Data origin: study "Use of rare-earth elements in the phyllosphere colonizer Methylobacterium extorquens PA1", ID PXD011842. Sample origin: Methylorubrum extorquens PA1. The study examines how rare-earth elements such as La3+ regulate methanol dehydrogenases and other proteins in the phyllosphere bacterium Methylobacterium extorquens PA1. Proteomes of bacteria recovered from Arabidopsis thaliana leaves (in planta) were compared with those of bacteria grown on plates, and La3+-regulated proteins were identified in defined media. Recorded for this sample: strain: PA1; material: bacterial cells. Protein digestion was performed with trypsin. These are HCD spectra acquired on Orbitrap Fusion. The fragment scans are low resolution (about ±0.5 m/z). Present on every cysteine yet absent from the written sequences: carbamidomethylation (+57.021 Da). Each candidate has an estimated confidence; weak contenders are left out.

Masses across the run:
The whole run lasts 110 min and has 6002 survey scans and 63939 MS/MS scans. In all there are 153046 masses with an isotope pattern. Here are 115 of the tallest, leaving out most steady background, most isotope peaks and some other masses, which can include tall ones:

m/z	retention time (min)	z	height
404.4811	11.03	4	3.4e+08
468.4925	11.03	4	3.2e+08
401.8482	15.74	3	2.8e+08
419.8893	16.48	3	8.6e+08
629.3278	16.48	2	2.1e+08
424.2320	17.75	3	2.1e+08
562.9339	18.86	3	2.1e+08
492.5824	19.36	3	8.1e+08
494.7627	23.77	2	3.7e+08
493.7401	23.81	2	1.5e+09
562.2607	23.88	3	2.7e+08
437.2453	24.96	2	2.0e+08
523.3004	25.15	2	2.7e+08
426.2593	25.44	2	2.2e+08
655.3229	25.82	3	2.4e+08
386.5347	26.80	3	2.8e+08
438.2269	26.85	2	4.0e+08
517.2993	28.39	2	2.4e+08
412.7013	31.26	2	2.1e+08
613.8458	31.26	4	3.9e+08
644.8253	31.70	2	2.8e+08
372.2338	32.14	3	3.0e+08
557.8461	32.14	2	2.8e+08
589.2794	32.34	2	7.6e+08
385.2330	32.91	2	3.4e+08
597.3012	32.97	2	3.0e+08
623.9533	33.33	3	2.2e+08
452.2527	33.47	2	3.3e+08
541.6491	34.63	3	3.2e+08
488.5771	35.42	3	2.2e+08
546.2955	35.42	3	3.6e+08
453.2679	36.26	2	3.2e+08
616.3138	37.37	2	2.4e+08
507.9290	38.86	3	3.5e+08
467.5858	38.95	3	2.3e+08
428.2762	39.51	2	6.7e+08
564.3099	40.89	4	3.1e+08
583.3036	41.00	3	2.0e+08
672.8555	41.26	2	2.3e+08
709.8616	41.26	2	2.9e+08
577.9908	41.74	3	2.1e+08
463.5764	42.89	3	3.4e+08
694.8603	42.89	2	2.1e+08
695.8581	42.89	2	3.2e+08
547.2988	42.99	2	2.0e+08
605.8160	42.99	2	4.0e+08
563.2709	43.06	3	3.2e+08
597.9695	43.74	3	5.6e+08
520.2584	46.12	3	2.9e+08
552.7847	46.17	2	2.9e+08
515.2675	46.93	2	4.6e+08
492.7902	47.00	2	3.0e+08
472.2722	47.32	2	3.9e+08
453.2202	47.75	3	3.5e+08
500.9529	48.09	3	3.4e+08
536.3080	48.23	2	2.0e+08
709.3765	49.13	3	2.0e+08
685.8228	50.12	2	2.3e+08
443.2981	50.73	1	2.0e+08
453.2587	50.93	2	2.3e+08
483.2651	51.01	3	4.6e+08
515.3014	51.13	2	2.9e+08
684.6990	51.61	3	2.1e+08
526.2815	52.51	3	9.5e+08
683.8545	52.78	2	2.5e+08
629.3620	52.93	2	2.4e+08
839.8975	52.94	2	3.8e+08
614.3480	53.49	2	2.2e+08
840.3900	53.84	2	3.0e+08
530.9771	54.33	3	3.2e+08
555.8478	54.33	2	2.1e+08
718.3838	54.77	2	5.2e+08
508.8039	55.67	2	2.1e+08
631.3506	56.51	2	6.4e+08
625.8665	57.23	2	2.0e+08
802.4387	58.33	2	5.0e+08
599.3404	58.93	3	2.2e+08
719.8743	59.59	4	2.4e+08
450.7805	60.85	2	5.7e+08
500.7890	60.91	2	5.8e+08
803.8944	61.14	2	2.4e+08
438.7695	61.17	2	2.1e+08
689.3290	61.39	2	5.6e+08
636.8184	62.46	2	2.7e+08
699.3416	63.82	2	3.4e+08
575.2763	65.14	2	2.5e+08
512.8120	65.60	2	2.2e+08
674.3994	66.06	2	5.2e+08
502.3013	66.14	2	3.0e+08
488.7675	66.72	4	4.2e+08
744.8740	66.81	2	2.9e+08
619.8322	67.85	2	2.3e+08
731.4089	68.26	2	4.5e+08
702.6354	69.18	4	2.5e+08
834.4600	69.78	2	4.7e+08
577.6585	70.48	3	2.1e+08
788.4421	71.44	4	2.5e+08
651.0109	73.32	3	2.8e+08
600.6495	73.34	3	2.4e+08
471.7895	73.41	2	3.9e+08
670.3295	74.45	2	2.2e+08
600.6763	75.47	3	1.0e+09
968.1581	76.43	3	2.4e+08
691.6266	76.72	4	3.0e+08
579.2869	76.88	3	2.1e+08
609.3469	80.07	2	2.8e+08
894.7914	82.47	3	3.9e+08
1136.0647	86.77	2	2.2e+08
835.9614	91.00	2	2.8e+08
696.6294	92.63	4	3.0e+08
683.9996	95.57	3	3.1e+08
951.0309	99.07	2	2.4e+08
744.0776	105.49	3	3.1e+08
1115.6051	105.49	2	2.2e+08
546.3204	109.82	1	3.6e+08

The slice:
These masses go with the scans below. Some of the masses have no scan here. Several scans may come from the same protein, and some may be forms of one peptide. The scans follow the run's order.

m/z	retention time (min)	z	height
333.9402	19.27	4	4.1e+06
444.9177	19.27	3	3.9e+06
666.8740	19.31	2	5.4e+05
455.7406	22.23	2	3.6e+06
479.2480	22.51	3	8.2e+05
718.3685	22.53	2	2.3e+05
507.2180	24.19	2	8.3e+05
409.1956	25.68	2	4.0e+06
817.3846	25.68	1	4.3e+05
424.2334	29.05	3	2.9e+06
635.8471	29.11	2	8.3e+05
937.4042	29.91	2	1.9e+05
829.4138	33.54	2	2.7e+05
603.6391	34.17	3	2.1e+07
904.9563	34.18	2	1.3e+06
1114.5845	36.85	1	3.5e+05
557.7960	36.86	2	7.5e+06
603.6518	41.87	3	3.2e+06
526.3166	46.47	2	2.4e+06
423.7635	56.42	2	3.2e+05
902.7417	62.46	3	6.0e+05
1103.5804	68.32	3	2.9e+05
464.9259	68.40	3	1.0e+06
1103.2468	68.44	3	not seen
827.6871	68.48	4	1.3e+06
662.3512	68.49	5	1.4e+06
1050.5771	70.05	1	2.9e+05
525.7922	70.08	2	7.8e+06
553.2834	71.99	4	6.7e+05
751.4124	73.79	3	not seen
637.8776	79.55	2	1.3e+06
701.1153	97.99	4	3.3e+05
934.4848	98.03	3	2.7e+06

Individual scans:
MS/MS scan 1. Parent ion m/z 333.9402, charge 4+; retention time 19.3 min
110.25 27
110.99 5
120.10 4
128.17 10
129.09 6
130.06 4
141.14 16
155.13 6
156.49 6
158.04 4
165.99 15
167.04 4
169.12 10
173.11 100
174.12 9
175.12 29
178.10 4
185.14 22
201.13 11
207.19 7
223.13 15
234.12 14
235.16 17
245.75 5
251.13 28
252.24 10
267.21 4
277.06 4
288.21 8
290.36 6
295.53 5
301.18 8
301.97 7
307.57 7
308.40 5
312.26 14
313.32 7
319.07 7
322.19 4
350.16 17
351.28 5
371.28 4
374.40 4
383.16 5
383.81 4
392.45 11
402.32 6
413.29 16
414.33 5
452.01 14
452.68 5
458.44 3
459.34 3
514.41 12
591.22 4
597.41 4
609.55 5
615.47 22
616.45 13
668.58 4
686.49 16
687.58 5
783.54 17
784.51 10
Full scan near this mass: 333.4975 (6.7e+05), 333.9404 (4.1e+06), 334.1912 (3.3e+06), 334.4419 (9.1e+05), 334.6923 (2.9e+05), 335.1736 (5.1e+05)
Rank 1: SLVIHPATTTHR
Confidence: 99%
From: Aminotransferase class I/II-fold pyridoxal phosphate-dependent enzyme (KEC54_17430, A0AAX3W9V1, Methylorubrum extorquens)
Labelled peaks: 173.11: a2; 175.12: y1; 110.25: H immonium; 615.47: y5; 783.54: y7; 686.49: y6; 413.29: y3 or b4; 452.01: b9-H2O(2+) or y8-H2O(2+); 312.26: y2; 514.41: y4; 201.13: b2; 392.45: y7(2+); 784.51: y7+i; 687.58: y6+i; 597.41: y5-H2O

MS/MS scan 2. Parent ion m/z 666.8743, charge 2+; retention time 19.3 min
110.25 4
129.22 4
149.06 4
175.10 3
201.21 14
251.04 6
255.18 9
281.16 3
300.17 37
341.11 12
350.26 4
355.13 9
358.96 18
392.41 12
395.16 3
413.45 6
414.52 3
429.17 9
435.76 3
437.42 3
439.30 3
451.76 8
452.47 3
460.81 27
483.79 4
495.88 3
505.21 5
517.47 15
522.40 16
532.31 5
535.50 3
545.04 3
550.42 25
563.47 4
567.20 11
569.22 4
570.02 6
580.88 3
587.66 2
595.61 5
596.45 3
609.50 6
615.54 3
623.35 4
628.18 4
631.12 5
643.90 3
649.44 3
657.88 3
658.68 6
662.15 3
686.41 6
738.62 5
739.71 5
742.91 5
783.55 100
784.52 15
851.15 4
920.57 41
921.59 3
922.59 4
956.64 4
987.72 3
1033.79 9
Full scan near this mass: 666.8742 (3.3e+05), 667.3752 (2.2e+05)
The same neutral mass as scan 1, in a different charge state and at about the same time. Recurring here: scan 1's b2, y1, y5, y6, y7 and y7(2+).
Rank 1: SLVIHPATTTHR
Confidence: 99%
From: Aminotransferase class I/II-fold pyridoxal phosphate-dependent enzyme (KEC54_17430, A0AAX3W9V1, Methylorubrum extorquens)
Labelled peaks: 783.55: y7; 920.57: y8; 300.17: b3; 460.81: y8(2+) or b9(2+); 550.42: b5; 522.40: a5; 517.47: y9(2+); 784.52: y7+i; 201.21: b2; 392.41: y7(2+); 567.20: y10(2+); 1033.79: y9; 686.41: y6; 532.31: b5-H2O; 110.25: H immonium; 921.59: y8+i; 615.54: y5; 175.10: y1

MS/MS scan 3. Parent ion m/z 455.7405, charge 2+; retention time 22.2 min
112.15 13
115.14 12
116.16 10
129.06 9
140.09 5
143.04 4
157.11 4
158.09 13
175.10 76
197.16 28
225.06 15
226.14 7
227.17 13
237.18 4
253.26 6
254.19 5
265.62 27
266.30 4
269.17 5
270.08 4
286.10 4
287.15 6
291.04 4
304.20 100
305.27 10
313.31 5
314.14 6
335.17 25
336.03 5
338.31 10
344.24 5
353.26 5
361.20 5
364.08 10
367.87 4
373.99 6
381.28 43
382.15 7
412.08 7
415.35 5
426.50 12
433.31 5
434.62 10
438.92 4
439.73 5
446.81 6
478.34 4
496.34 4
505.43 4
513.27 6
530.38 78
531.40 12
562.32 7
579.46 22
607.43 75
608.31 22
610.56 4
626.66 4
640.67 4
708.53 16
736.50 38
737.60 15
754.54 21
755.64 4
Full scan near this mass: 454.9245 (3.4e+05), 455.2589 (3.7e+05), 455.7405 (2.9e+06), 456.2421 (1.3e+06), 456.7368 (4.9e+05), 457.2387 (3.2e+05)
Rank 1: [-17.0265]-QLRPEER
Confidence: 99%
From: Aminotransferase class I/II-fold pyridoxal phosphate-dependent enzyme (KEC54_17430, A0AAX3W9V1, Methylorubrum extorquens)
Labelled peaks: 304.20: y2; 530.38: y4; 175.10: y1; 607.43: b5; 381.28: b3; 736.50: b6; 197.16: a2; 265.62: y4(2+); 608.31: b5+i; 225.06: b2; 737.60: b6+i; 112.15: b1; 158.09: y1-NH3; 531.40: y4+i; 382.15: b3+i; 513.27: y4-NH3; 446.81: precursor-H2O(2+); 353.26: a3; 415.35: y3-H2O; 433.31: y3; 478.34: b4

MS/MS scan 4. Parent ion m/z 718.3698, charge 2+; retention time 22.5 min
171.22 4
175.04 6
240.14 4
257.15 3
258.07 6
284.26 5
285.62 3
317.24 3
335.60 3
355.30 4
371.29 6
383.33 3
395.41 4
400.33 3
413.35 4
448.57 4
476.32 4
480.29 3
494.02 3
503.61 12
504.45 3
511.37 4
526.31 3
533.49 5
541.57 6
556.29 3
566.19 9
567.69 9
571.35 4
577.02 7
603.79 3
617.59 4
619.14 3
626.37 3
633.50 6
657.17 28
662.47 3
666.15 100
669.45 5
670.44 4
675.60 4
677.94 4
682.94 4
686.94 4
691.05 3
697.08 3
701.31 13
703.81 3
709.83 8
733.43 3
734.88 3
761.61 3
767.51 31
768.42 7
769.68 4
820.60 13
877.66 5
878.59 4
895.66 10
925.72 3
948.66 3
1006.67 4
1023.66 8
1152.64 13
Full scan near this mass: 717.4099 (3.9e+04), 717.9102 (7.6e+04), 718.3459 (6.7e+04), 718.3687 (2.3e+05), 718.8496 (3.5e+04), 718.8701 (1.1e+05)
Rank 1: GLIEQQPHESAAR
Confidence: 99%
From: Monovalent cation:proton antiporter-2 (CPA2) family protein (KEC54_14630, A0AAX3W9E8, Methylorubrum extorquens)
Labelled peaks: 767.51: y7; 1152.64: y10; 503.61: y9-H2O(2+); 895.66: y8; 1023.66: y9; 768.42: y7+i; 541.57: b5; 284.26: b3; 669.45: b6; 877.66: y8-H2O; 533.49: y5; 413.35: b4; 171.22: b2; 1006.67: y9-NH3; 395.41: b4-H2O; 317.24: y3

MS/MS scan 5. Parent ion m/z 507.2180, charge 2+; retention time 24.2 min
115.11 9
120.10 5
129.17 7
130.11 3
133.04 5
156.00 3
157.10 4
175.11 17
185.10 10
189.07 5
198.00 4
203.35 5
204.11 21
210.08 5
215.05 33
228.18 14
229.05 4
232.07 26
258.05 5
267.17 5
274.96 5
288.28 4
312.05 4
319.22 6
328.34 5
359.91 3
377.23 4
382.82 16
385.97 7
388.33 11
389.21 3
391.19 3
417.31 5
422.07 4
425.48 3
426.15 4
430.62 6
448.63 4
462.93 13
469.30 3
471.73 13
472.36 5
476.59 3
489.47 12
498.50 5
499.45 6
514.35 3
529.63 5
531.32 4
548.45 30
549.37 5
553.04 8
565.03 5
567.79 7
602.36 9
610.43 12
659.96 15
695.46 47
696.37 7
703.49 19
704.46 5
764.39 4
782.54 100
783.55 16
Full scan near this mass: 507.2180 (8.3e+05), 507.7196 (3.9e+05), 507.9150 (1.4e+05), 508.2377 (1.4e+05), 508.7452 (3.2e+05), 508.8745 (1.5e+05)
Rank 1: ACSFCNVR
Confidence: 99%
From: Lipoyl synthase (lipA, A9W6I4, Methylorubrum extorquens)
Labelled peaks: 782.54: y6; 695.46: y5; 548.45: y4; 232.07: b2; 204.11: a2; 175.11: y1; 382.82: y6-H2O(2+); 783.55: y6+i; 462.93: y7-H2O(2+); 471.73: y7(2+); 388.33: y3; 696.37: y5+i; 319.22: b3; 549.37: y4+i; 120.10: F immonium; 531.32: y4-NH3; 764.39: y6-H2O; 389.21: y3+i

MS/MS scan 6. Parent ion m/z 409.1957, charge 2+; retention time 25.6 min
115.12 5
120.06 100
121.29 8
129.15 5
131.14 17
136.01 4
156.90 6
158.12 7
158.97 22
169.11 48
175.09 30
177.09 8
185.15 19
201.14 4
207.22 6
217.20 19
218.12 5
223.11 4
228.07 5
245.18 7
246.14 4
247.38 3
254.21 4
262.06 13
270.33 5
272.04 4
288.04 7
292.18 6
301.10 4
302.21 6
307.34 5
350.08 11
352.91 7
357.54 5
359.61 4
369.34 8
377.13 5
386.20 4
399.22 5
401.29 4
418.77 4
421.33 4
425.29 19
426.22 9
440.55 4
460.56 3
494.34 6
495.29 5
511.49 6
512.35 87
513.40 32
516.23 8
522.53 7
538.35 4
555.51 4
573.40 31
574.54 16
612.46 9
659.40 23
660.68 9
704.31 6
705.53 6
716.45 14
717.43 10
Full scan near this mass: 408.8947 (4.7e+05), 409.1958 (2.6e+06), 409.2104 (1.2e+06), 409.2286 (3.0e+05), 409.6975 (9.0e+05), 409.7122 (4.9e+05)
Rank 1: TGFSYSR
Confidence: 99%
From: Aminotransferase class I/II-fold pyridoxal phosphate-dependent enzyme (KEC54_17430, A0AAX3W9V1, Methylorubrum extorquens)
Labelled peaks: 120.06: F immonium; 512.35: y4; 513.40: y4+i; 175.09: y1; 659.40: y5; 158.97: b2; 425.29: y3; 131.14: a2; 716.45: y6; 262.06: y2; 245.18: y2-NH3; 158.12: y1-NH3; 494.34: y4-H2O; 136.01: Y immonium; 538.35: b5-H2O

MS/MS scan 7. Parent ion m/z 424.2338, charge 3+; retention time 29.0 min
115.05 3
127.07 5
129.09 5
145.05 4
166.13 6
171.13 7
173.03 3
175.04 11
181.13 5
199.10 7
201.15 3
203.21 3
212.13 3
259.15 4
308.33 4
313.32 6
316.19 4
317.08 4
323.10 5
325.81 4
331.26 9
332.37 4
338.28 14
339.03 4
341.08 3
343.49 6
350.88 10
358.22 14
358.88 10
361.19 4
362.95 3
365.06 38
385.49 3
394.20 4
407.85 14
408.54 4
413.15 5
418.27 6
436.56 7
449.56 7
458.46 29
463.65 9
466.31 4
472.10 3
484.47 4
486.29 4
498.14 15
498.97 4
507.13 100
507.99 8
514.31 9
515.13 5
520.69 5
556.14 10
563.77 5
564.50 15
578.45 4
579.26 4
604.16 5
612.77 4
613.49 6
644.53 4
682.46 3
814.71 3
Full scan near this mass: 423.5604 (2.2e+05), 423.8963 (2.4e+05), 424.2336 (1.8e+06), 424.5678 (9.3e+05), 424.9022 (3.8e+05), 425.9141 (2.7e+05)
Rank 1: GSNPTVAALERR
Confidence: 99%
From: Aminotransferase class I/II-fold pyridoxal phosphate-dependent enzyme (KEC54_17430, A0AAX3W9V1, Methylorubrum extorquens)
Labelled peaks: 507.13: y9(2+); 458.46: y8(2+); 498.14: y9-H2O(2+) or y9-NH3(2+); 338.28: y9(3+) or b4-H2O; 358.22: y6(2+); 407.85: y7(2+); 175.04: y1; 556.14: b6; 331.26: y2; 563.77: y10(2+); 145.05: b2; 259.15: b3

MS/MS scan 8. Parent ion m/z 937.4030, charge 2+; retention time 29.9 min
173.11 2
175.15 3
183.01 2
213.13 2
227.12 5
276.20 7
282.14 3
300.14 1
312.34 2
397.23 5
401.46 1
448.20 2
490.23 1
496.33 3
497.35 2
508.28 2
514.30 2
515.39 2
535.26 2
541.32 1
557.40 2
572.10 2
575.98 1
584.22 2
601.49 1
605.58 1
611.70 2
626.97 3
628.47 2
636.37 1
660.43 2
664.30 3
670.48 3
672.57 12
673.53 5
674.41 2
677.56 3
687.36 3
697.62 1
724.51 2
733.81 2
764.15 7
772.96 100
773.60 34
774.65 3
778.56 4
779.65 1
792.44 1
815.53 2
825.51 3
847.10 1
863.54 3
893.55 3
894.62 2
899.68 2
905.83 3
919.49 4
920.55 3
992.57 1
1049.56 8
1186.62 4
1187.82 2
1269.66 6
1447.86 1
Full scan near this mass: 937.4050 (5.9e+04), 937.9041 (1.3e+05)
Rank 1: EAEPPSDVGEAQESGDTR
Confidence: 99%
From: Monovalent cation:proton antiporter-2 (CPA2) family protein (KEC54_14630, A0AAX3W9E8, Methylorubrum extorquens)
Labelled peaks: 772.96: y15(2+); 1049.56: y10; 276.20: y2; 863.54: y8; 825.51: b8; 664.30: y6; 175.15: y1; 496.33: a5; 535.26: y5; 183.01: b2-H2O

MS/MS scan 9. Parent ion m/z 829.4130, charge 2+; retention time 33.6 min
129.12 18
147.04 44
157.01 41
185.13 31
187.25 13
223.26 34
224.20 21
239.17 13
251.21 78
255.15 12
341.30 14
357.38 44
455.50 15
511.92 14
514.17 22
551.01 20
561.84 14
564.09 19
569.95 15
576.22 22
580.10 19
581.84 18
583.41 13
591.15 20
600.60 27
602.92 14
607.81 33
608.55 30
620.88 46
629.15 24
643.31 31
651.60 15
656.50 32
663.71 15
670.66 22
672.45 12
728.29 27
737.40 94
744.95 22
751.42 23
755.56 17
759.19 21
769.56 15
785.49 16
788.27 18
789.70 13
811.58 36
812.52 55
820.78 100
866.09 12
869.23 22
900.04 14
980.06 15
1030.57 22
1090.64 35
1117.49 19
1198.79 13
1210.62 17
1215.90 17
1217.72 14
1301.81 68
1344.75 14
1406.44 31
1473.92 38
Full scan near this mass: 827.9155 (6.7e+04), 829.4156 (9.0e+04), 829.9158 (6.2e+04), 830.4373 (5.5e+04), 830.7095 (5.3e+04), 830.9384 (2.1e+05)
Rank 1: AIEEGQMDKANNPLK
Confidence: 99%
From: Glycine dehydrogenase (decarboxylating) (gcvP, A0A2N9AXB4, Methylorubrum extorquens)
Labelled peaks: 820.78: precursor-H2O(2+); 737.40: y13(2+); 1301.81: b12; 357.38: y3; 147.04: y1; 157.01: a2; 1473.92: y13; 656.50: y6; 185.13: b2; 608.55: y11(2+); 1030.57: y9; 580.10: y10(2+); 129.12: y1-H2O; 1215.90: y11; 651.60: b12(2+); 1344.75: y12; 1198.79: y11-NH3

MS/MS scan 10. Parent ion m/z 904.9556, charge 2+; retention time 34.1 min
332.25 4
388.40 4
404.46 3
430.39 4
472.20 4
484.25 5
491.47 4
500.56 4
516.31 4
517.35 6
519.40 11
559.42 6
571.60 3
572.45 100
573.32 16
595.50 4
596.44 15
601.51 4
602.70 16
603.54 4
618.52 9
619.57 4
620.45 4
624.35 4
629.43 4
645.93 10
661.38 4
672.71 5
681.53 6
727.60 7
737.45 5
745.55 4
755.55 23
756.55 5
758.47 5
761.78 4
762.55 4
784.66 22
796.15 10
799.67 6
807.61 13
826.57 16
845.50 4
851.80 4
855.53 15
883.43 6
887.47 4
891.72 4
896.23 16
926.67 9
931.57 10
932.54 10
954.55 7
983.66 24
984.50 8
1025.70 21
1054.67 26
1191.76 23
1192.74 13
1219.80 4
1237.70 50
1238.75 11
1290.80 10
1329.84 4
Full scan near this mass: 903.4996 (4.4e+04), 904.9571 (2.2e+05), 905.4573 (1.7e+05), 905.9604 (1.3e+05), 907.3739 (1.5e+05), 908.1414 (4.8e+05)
Rank 1: FATQAVHAGAAPDPATGAR
Confidence: 99%
From: Aminotransferase class I/II-fold pyridoxal phosphate-dependent enzyme (KEC54_17430, A0AAX3W9V1, Methylorubrum extorquens)
Labelled peaks: 572.45: y6; 1237.70: b13; 1054.67: y12; 983.66: y11; 1191.76: y13; 755.55: b7; 784.66: y8; 1025.70: b11; 573.32: y6+i; 826.57: b8; 896.23: precursor-H2O(2+); 855.53: y9; 596.44: y13(2+); 1192.74: y13+i; 519.40: b5; 1238.75: b13+i; 645.93: y14(2+); 796.15: y17(2+); 1290.80: y14; 926.67: y10; 618.52: b6; 984.50: y11+i; 954.55: b10; 727.60: a7; 681.53: y15(2+); 756.55: b7+i; 737.45: b7-H2O; 619.57: b6+i; 1219.80: b13-H2O; 491.47: a5; 601.51: b6-NH3; 430.39: b4-H2O; 404.46: y4

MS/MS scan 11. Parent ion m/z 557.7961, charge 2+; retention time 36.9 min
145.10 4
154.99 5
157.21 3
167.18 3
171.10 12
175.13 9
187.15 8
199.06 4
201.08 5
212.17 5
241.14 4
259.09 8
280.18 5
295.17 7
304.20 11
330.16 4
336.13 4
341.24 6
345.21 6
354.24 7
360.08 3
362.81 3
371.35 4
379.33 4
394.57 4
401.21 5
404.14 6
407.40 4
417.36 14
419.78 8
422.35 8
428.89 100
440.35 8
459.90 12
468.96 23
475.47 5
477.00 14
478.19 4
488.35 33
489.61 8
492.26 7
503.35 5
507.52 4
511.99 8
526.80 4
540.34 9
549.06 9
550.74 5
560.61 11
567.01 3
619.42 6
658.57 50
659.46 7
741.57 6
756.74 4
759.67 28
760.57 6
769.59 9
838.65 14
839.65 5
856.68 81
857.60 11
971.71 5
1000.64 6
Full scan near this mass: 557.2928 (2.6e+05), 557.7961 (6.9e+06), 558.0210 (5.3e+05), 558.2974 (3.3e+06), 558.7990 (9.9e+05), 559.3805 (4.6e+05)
Relative to scan 7, this peptide measures about 156.10 Da lighter. The peaks in common include that scan's b2, b3 and y1. Shifted by that mass, divided by the ion's charge: that scan's y9(2+) to 428.89 (y8(2+) here).
Rank 1: GSNPTVAALER
Confidence: 99%
From: Aminotransferase class I/II-fold pyridoxal phosphate-dependent enzyme (KEC54_17430, A0AAX3W9V1, Methylorubrum extorquens)
Labelled peaks: 428.89: y8(2+); 856.68: y8; 658.57: y6; 488.35: y4; 759.67: y7; 838.65: y8-H2O; 477.00: y9-H2O(2+); 417.36: y3; 857.60: y8+i; 304.20: y2; 175.13: y1; 549.06: precursor-H2O(2+); 419.78: y8-H2O(2+); 440.35: b5-NH3; 259.09: b3; 659.46: y6+i; 760.57: y7+i; 741.57: y7-H2O; 145.10: b2; 241.14: b3-H2O; 157.21: y1-H2O

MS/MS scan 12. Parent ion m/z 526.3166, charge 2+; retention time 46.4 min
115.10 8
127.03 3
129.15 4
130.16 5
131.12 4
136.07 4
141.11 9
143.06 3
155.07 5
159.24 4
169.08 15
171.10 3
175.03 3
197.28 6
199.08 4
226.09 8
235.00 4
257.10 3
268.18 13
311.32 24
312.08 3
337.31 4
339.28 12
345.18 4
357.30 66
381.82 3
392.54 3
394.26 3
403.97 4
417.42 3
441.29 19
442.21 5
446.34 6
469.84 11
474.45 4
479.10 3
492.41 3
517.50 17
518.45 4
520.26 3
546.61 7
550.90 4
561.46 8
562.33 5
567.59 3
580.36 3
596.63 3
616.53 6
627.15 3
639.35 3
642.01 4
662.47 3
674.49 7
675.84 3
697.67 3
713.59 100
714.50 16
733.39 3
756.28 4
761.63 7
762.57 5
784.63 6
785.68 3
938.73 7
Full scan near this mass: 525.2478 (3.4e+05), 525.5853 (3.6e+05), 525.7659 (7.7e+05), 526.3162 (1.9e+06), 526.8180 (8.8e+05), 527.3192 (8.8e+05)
Rank 1: LGPAPVAASIR
Confidence: 99%
From: Lipoyl synthase (lipA, A9W6I4, Methylorubrum extorquens)
Labelled peaks: 713.59: y7; 357.30: y7(2+); 311.32: a4; 441.29: y9(2+); 714.50: y7+i; 268.18: b3; 339.28: b4; 469.84: y10(2+); 938.73: y10; 446.34: y4; 784.63: y8; 616.53: y6; 785.68: y8+i

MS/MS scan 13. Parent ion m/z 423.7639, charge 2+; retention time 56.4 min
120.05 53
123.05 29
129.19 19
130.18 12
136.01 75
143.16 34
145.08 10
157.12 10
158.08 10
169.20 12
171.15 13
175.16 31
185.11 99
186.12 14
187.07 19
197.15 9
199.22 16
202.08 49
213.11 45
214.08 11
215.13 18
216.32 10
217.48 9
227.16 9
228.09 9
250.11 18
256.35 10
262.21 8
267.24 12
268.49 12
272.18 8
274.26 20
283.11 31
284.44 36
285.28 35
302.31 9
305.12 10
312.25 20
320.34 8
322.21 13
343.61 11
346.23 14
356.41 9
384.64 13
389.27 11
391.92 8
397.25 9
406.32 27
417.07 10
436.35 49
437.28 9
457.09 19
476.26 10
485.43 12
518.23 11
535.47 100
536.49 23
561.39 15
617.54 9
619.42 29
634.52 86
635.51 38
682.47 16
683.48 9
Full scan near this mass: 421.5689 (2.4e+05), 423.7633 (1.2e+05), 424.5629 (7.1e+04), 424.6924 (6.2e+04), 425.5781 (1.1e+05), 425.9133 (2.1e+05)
Rank 1: VLVVGFGR
Confidence: 90%
From: Monovalent cation:proton antiporter-2 (CPA2) family protein (KEC54_14630, A0AAX3W9E8, Methylorubrum extorquens)
Labelled peaks: 535.47: y5; 185.11: a2; 634.52: y6; 120.05: F immonium; 436.35: y4; 213.11: b2; 635.51: y6+i; 284.44: a3; 175.16: y1; 536.49: y5+i; 312.25: b3; 437.28: y4+i

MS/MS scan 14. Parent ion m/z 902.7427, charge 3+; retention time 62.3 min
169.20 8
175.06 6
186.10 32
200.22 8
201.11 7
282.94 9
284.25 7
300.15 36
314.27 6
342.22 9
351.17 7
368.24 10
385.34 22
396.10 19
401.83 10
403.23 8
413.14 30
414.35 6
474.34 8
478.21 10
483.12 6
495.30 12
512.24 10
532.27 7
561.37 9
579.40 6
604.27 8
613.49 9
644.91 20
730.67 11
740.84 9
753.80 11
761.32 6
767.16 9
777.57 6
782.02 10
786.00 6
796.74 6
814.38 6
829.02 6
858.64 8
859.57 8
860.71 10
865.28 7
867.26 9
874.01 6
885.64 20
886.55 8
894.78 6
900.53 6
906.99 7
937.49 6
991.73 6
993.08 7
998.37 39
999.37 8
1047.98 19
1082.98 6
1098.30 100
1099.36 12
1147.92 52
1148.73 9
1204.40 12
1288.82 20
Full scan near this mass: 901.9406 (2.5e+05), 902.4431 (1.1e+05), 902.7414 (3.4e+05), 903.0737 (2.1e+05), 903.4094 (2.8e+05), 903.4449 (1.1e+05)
Rank 1: ANNLVTVCEEAGCPNIGECWEKR
Confidence: 99%
From: Lipoyl synthase (lipA, A9W6I4, Methylorubrum extorquens)
Labelled peaks: 1098.30: y18(2+); 1147.92: y19(2+); 998.37: y16(2+); 300.15: b3; 186.10: b2; 413.14: b4; 1288.82: y10; 644.91: y10(2+); 396.10: b4-NH3; 1204.40: y20(2+); 495.30: b5-NH3; 753.80: y12(2+); 512.24: b5; 613.49: b6; 169.20: b2-NH3; 900.53: b17(2+); 175.06: y1; 761.32: y5-NH3

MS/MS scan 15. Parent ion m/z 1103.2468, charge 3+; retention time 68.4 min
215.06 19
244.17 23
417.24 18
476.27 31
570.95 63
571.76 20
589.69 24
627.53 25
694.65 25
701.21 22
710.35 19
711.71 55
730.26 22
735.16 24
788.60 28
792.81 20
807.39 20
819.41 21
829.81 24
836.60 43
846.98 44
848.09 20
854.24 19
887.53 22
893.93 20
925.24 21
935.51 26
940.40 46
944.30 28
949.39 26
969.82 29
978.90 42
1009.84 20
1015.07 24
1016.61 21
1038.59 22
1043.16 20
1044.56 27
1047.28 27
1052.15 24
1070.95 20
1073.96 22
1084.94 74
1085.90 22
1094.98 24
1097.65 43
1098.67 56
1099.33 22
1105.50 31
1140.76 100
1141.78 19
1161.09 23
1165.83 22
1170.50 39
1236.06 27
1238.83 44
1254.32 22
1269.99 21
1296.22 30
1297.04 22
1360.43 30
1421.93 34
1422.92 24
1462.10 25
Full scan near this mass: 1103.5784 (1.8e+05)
Rank 1: AVAAYLKDHPAVDWVSYPALPGQKGEALANR
Confidence: 90%
From: Aminotransferase class I/II-fold pyridoxal phosphate-dependent enzyme (KEC54_17430, A0AAX3W9V1, Methylorubrum extorquens)
Labelled peaks: 1140.76: y11; 1084.94: b20(2+); 570.95: y11(2+); 711.71: y14(2+); 1238.83: y23(2+); 836.60: y16(2+); 1097.65: precursor-H2O(3+); 978.90: y18(2+); 1170.50: y22(2+); 1421.93: y14; 476.27: b5; 1296.22: y24(2+); 1360.43: y25(2+); 944.30: b17(2+); 627.53: y12(2+); 1422.92: y14+i; 730.26: y7; 819.41: b15(2+); 1141.78: y11+i

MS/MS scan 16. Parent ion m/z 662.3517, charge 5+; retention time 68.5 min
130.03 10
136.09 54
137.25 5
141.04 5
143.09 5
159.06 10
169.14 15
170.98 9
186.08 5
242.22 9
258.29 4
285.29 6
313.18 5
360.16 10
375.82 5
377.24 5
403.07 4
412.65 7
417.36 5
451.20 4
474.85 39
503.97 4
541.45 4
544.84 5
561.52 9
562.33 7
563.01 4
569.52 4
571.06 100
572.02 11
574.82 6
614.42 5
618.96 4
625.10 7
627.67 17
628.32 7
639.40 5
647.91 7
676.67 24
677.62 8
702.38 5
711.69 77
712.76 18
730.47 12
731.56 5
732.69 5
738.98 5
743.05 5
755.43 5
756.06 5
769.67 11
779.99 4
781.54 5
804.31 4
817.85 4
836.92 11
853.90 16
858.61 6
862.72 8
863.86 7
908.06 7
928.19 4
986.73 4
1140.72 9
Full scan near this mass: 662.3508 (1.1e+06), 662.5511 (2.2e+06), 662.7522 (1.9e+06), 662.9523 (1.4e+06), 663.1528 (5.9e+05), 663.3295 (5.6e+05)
The same neutral mass as scan 15, at another charge and at about the same time. Recurring here: scan 15's y7, y11, y11(2+), y12(2+), y14(2+) and y16(2+).
Rank 1: AVAAYLKDHPAVDWVSYPALPGQKGEALANR
Confidence: 99%
From: Aminotransferase class I/II-fold pyridoxal phosphate-dependent enzyme (KEC54_17430, A0AAX3W9V1, Methylorubrum extorquens)
Labelled peaks: 571.06: y11(2+); 711.69: y14(2+); 136.09: Y immonium; 676.67: b13(2+); 627.67: y12(2+); 853.90: b16-H2O(2+) or b16-NH3(2+); 730.47: y7; 836.92: y16(2+); 769.67: b14(2+); 360.16: y3; 159.06: W immonium; 1140.72: y11; 242.22: b3; 170.98: b2; 862.72: b16(2+); 858.61: y8; 143.09: a2; 731.56: y7+i; 313.18: b4; 986.73: y9

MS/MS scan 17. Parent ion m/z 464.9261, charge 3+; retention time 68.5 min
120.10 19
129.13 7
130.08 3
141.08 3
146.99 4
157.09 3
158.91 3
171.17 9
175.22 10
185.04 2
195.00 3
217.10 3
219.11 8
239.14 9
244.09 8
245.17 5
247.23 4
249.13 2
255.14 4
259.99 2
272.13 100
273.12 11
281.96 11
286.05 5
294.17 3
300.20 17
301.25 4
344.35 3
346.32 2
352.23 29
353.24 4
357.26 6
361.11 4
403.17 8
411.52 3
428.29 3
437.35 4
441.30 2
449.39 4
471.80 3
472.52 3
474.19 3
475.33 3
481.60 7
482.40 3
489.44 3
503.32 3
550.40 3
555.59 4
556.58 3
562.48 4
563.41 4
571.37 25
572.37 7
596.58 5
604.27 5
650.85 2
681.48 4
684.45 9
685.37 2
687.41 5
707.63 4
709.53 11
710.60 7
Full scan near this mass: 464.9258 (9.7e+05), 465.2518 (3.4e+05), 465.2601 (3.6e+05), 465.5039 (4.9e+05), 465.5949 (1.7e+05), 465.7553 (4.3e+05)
Rank 1: THLIPFLPSDPR
Confidence: 99%
From: Glycine dehydrogenase (decarboxylating) (gcvP, A0A2N9AXB4, Methylorubrum extorquens)
Labelled peaks: 272.13: y2; 352.23: b3; 571.37: y5; 281.96: b5(2+); 709.53: b6; 175.22: y1; 684.45: y6; 239.14: b2; 572.37: y5+i; 353.24: b3+i; 562.48: b5; 685.37: y6+i

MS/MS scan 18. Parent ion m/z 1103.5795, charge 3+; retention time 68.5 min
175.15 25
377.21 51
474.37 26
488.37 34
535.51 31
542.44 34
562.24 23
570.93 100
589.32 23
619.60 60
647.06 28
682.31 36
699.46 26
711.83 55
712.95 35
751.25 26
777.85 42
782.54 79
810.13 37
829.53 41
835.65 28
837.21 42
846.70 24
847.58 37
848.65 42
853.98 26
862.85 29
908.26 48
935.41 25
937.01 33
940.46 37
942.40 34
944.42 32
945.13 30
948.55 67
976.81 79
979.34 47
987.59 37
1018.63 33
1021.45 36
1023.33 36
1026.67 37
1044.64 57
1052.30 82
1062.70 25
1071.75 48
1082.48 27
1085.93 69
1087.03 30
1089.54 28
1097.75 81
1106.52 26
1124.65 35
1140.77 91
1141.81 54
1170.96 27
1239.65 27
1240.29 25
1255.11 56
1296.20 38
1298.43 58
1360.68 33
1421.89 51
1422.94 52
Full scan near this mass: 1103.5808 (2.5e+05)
Compared with scan 15, this peptide measures about 1.00 Da heavier. Shared peaks include that scan's b17(2+), y22(2+) and y25(2+).
Rank 1: AVAAYLKDHPAVDWVSYPALPGQKGEALAN[+0.9840]R
Confidence: 70%
Close rivals: anything else, probability 30%
From: Aminotransferase class I/II-fold pyridoxal phosphate-dependent enzyme (KEC54_17430, A0AAX3W9V1, Methylorubrum extorquens), if the peptide is right
Labelled peaks: 1097.75: precursor-H2O(3+); 1044.64: y10; 1422.94: y14; 837.21: y16(2+); 987.59: y9; 1360.68: y25(2+); 944.42: b17(2+); 862.85: b16(2+); 1170.96: y22(2+); 474.37: y4; 699.46: b7-H2O; 935.41: b17-H2O(2+); 175.15: y1; 589.32: b6

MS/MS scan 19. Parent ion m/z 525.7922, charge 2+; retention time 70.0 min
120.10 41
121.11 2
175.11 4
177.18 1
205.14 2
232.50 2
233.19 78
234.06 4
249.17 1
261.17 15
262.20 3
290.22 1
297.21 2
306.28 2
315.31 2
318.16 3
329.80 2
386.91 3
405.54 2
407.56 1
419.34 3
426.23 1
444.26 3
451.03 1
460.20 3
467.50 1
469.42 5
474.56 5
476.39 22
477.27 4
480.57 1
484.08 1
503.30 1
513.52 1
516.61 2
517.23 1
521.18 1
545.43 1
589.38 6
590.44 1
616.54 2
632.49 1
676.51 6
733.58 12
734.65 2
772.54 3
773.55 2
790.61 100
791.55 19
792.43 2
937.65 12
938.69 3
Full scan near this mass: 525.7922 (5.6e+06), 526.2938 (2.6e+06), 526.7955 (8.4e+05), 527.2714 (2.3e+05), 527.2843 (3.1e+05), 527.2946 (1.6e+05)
Rank 1: LFGGSLGLMR
Confidence: 99%
From: Aminotransferase class I/II-fold pyridoxal phosphate-dependent enzyme (KEC54_17430, A0AAX3W9V1, Methylorubrum extorquens)
Labelled peaks: 790.61: y8; 233.19: a2; 120.10: F immonium; 476.39: y4; 791.55: y8+i; 261.17: b2; 733.58: y7; 937.65: y9; 676.51: y6; 589.38: y5; 469.42: y9(2+); 175.11: y1; 477.27: y4+i; 318.16: b3; 938.69: y9+i; 772.54: y8-H2O; 419.34: y3; 444.26: b5-H2O; 306.28: y2; 734.65: y7+i; 590.44: y5+i

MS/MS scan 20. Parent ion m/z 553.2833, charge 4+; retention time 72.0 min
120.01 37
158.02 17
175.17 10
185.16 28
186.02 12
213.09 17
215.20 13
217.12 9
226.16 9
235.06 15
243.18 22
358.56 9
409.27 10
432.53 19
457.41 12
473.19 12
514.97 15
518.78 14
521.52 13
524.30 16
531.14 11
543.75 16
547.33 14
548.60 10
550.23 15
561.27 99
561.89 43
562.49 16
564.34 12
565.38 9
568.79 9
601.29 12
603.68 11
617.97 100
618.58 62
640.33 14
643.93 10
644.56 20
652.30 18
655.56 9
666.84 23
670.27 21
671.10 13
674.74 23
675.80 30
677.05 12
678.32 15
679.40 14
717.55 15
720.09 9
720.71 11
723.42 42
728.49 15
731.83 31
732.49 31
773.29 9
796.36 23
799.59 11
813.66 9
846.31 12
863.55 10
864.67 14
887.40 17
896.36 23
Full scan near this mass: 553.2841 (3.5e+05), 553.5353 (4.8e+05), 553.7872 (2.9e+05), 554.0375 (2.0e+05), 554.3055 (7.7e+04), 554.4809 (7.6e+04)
Rank 1: NAPHTVQDLIGAWERPYSR
Confidence: 99%
From: Glycine dehydrogenase (decarboxylating) (gcvP, A0A2N9AXB4, Methylorubrum extorquens)
Labelled peaks: 617.97: y10(2+); 561.27: y9(2+); 731.83: y12(2+); 158.02: a2 or y1-NH3; 678.32: y5; 863.55: b8; 175.17: y1

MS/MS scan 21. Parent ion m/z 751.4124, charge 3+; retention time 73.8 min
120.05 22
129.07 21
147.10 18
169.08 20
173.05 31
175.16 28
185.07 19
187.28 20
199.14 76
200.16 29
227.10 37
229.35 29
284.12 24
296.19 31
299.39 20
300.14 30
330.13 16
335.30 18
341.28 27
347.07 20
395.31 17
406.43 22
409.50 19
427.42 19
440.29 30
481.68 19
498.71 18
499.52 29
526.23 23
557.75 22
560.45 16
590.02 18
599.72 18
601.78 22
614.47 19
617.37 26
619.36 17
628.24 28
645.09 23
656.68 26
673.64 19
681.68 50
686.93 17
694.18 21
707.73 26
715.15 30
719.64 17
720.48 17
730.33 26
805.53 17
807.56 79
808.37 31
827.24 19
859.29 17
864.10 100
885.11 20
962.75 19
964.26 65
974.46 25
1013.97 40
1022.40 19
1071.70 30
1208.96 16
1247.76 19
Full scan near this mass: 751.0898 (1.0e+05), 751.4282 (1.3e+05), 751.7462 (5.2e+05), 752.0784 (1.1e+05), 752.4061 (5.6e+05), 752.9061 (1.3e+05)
Rank 1: LLVSLIGQGYHGTTMPPAIQR
Confidence: 99%
From: Glycine dehydrogenase (decarboxylating) (gcvP, A0A2N9AXB4, Methylorubrum extorquens)
Labelled peaks: 864.10: y16(2+); 807.56: y15(2+); 199.14: a2; 964.26: y18(2+); 681.68: y6; 1013.97: y19(2+); 227.10: b2; 1071.70: y10; 715.15: y13(2+); 175.16: y1; 341.28: y6(2+); 526.23: b5; 395.31: b4-H2O

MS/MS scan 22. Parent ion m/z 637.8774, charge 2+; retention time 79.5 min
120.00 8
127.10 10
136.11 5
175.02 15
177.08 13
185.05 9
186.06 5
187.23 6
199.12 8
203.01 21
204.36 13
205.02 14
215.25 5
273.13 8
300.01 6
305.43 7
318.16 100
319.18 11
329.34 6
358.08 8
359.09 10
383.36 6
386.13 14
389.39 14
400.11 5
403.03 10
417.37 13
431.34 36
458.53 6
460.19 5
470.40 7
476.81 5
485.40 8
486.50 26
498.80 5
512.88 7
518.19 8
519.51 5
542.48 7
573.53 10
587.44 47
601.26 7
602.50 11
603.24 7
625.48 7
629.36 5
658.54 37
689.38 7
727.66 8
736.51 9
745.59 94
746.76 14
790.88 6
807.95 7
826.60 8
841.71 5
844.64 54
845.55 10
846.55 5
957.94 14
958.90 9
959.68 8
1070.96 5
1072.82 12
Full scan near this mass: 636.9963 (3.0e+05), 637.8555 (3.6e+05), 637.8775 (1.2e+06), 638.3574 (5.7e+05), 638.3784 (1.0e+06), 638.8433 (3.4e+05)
Rank 1: GFLLVSATPLTR
Confidence: 99%
From: Lipoyl synthase (lipA, A9W6I4, Methylorubrum extorquens)
Labelled peaks: 318.16: b3; 745.59: y7; 844.64: y8; 587.44: y5; 658.54: y6; 431.34: b4; 486.50: y4; 175.02: y1; 746.76: y7+i; 205.02: b2; 957.94: y9; 389.39: y3; 177.08: a2; 1072.82: a11; 845.55: y8+i; 958.90: y9+i; 826.60: y8-H2O; 727.66: y7-H2O; 187.23: b2-H2O; 1070.96: y10

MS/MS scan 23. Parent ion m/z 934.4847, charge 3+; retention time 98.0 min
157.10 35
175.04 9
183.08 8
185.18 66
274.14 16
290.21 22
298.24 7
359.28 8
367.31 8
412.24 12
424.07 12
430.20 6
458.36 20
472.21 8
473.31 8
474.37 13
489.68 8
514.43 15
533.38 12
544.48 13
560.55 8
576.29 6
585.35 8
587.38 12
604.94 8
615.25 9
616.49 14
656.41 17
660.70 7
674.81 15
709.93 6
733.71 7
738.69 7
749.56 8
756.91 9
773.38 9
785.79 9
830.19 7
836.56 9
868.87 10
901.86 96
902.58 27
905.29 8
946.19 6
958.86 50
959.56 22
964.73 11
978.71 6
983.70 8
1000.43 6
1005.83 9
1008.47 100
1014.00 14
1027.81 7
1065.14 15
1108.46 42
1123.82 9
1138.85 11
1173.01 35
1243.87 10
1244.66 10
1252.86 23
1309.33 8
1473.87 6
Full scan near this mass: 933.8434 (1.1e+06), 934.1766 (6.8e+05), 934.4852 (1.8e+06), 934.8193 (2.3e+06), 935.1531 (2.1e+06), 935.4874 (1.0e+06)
Rank 1: AIICESIVNPCATVMDIEGIAAVAKR
Confidence: 99%
From: Aminotransferase class I/II-fold pyridoxal phosphate-dependent enzyme (KEC54_17430, A0AAX3W9V1, Methylorubrum extorquens)
Labelled peaks: 1008.47: y19(2+); 901.86: y17(2+); 185.18: b2; 958.86: y18(2+); 1108.46: y21(2+); 1173.01: y22(2+); 157.10: a2 or y1-H2O; 1252.86: y23(2+); 458.36: b4; 656.41: b6-H2O; 514.43: y10(2+); 544.48: y5; 587.38: b5; 1243.87: y23-H2O(2+); 773.38: y15(2+); 473.31: y4; 1309.33: y24(2+); 298.24: b3; 1027.81: y10; 1473.87: y14

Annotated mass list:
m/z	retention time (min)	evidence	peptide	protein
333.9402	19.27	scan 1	SLVIHPATTTHR	Aminotransferase class I/II-fold pyridoxal phosphate-dependent enzyme (A0AAX3W9V1)
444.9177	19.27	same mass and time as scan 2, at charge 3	SLVIHPATTTHR	Aminotransferase class I/II-fold pyridoxal phosphate-dependent enzyme (A0AAX3W9V1)
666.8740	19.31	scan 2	SLVIHPATTTHR	Aminotransferase class I/II-fold pyridoxal phosphate-dependent enzyme (A0AAX3W9V1)
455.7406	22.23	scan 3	[-17.0265]-QLRPEER	Aminotransferase class I/II-fold pyridoxal phosphate-dependent enzyme (A0AAX3W9V1)
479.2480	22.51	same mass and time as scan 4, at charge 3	GLIEQQPHESAAR	Monovalent cation:proton antiporter-2 (CPA2) family protein (A0AAX3W9E8)
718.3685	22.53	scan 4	GLIEQQPHESAAR	Monovalent cation:proton antiporter-2 (CPA2) family protein (A0AAX3W9E8)
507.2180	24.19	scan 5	ACSFCNVR	lipA
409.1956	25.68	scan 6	TGFSYSR	Aminotransferase class I/II-fold pyridoxal phosphate-dependent enzyme (A0AAX3W9V1)
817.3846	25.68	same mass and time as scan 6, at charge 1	TGFSYSR	Aminotransferase class I/II-fold pyridoxal phosphate-dependent enzyme (A0AAX3W9V1)
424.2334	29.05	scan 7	GSNPTVAALERR	Aminotransferase class I/II-fold pyridoxal phosphate-dependent enzyme (A0AAX3W9V1)
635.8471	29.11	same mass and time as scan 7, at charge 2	GSNPTVAALERR	Aminotransferase class I/II-fold pyridoxal phosphate-dependent enzyme (A0AAX3W9V1)
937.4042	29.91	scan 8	EAEPPSDVGEAQESGDTR	Monovalent cation:proton antiporter-2 (CPA2) family protein (A0AAX3W9E8)
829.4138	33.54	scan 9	AIEEGQMDKANNPLK	gcvP
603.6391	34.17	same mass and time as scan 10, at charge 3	FATQAVHAGAAPDPATGAR	Aminotransferase class I/II-fold pyridoxal phosphate-dependent enzyme (A0AAX3W9V1)
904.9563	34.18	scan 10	FATQAVHAGAAPDPATGAR	Aminotransferase class I/II-fold pyridoxal phosphate-dependent enzyme (A0AAX3W9V1)
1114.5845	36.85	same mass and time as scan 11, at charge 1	GSNPTVAALER	Aminotransferase class I/II-fold pyridoxal phosphate-dependent enzyme (A0AAX3W9V1)
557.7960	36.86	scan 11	GSNPTVAALER	Aminotransferase class I/II-fold pyridoxal phosphate-dependent enzyme (A0AAX3W9V1)
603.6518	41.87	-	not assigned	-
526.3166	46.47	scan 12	LGPAPVAASIR	lipA
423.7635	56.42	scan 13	VLVVGFGR	Monovalent cation:proton antiporter-2 (CPA2) family protein (A0AAX3W9E8)
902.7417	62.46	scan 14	ANNLVTVCEEAGCPNIGECWEKR	lipA
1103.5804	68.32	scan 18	AVAAYLKDHPAVDWVSYPALPGQKGEALAN[+0.9840]R (uncertain)	Aminotransferase class I/II-fold pyridoxal phosphate-dependent enzyme (A0AAX3W9V1), if the peptide is right
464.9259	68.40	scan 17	THLIPFLPSDPR	gcvP
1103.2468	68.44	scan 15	AVAAYLKDHPAVDWVSYPALPGQKGEALANR	Aminotransferase class I/II-fold pyridoxal phosphate-dependent enzyme (A0AAX3W9V1)
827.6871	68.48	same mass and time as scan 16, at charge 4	AVAAYLKDHPAVDWVSYPALPGQKGEALANR	Aminotransferase class I/II-fold pyridoxal phosphate-dependent enzyme (A0AAX3W9V1)
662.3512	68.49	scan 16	AVAAYLKDHPAVDWVSYPALPGQKGEALANR	Aminotransferase class I/II-fold pyridoxal phosphate-dependent enzyme (A0AAX3W9V1)
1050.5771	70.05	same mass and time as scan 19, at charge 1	LFGGSLGLMR	Aminotransferase class I/II-fold pyridoxal phosphate-dependent enzyme (A0AAX3W9V1)
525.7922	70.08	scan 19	LFGGSLGLMR	Aminotransferase class I/II-fold pyridoxal phosphate-dependent enzyme (A0AAX3W9V1)
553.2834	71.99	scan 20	NAPHTVQDLIGAWERPYSR	gcvP
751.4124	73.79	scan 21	LLVSLIGQGYHGTTMPPAIQR	gcvP
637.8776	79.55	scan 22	GFLLVSATPLTR	lipA
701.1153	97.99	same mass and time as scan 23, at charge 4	AIICESIVNPCATVMDIEGIAAVAKR	Aminotransferase class I/II-fold pyridoxal phosphate-dependent enzyme (A0AAX3W9V1)
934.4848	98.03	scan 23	AIICESIVNPCATVMDIEGIAAVAKR	Aminotransferase class I/II-fold pyridoxal phosphate-dependent enzyme (A0AAX3W9V1)

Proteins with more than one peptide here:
- Scans 1, 2, 3, 6, 7, 10, 11, 15, 16, 19 and 23: 9 peptides of Aminotransferase class I/II-fold pyridoxal phosphate-dependent enzyme (KEC54_17430, A0AAX3W9V1, Methylorubrum extorquens). These scans cover residues 10-28, 55-73, 113-122, 153-178, 307-337 and 379-397 of its 435 residues. Scan 18 may belong here too.
- Scans 4, 8 and 13: 3 peptides of Monovalent cation:proton antiporter-2 (CPA2) family protein (KEC54_14630, A0AAX3W9E8, Methylorubrum extorquens). These scans cover residues 396-421 and 609-621 of its 632 residues.
- Scans 5, 12, 14 and 22: 4 peptides of Lipoyl synthase (lipA, A9W6I4, Methylorubrum extorquens). These scans cover residues 61-83, 97-104, 294-305 and 325-335 of its 339 residues.
- Scans 9, 17, 20 and 21: 4 peptides of Glycine dehydrogenase (decarboxylating) (gcvP, A0A2N9AXB4, Methylorubrum extorquens). These scans cover residues 78-98, 719-730 and 869-902 of its 948 residues.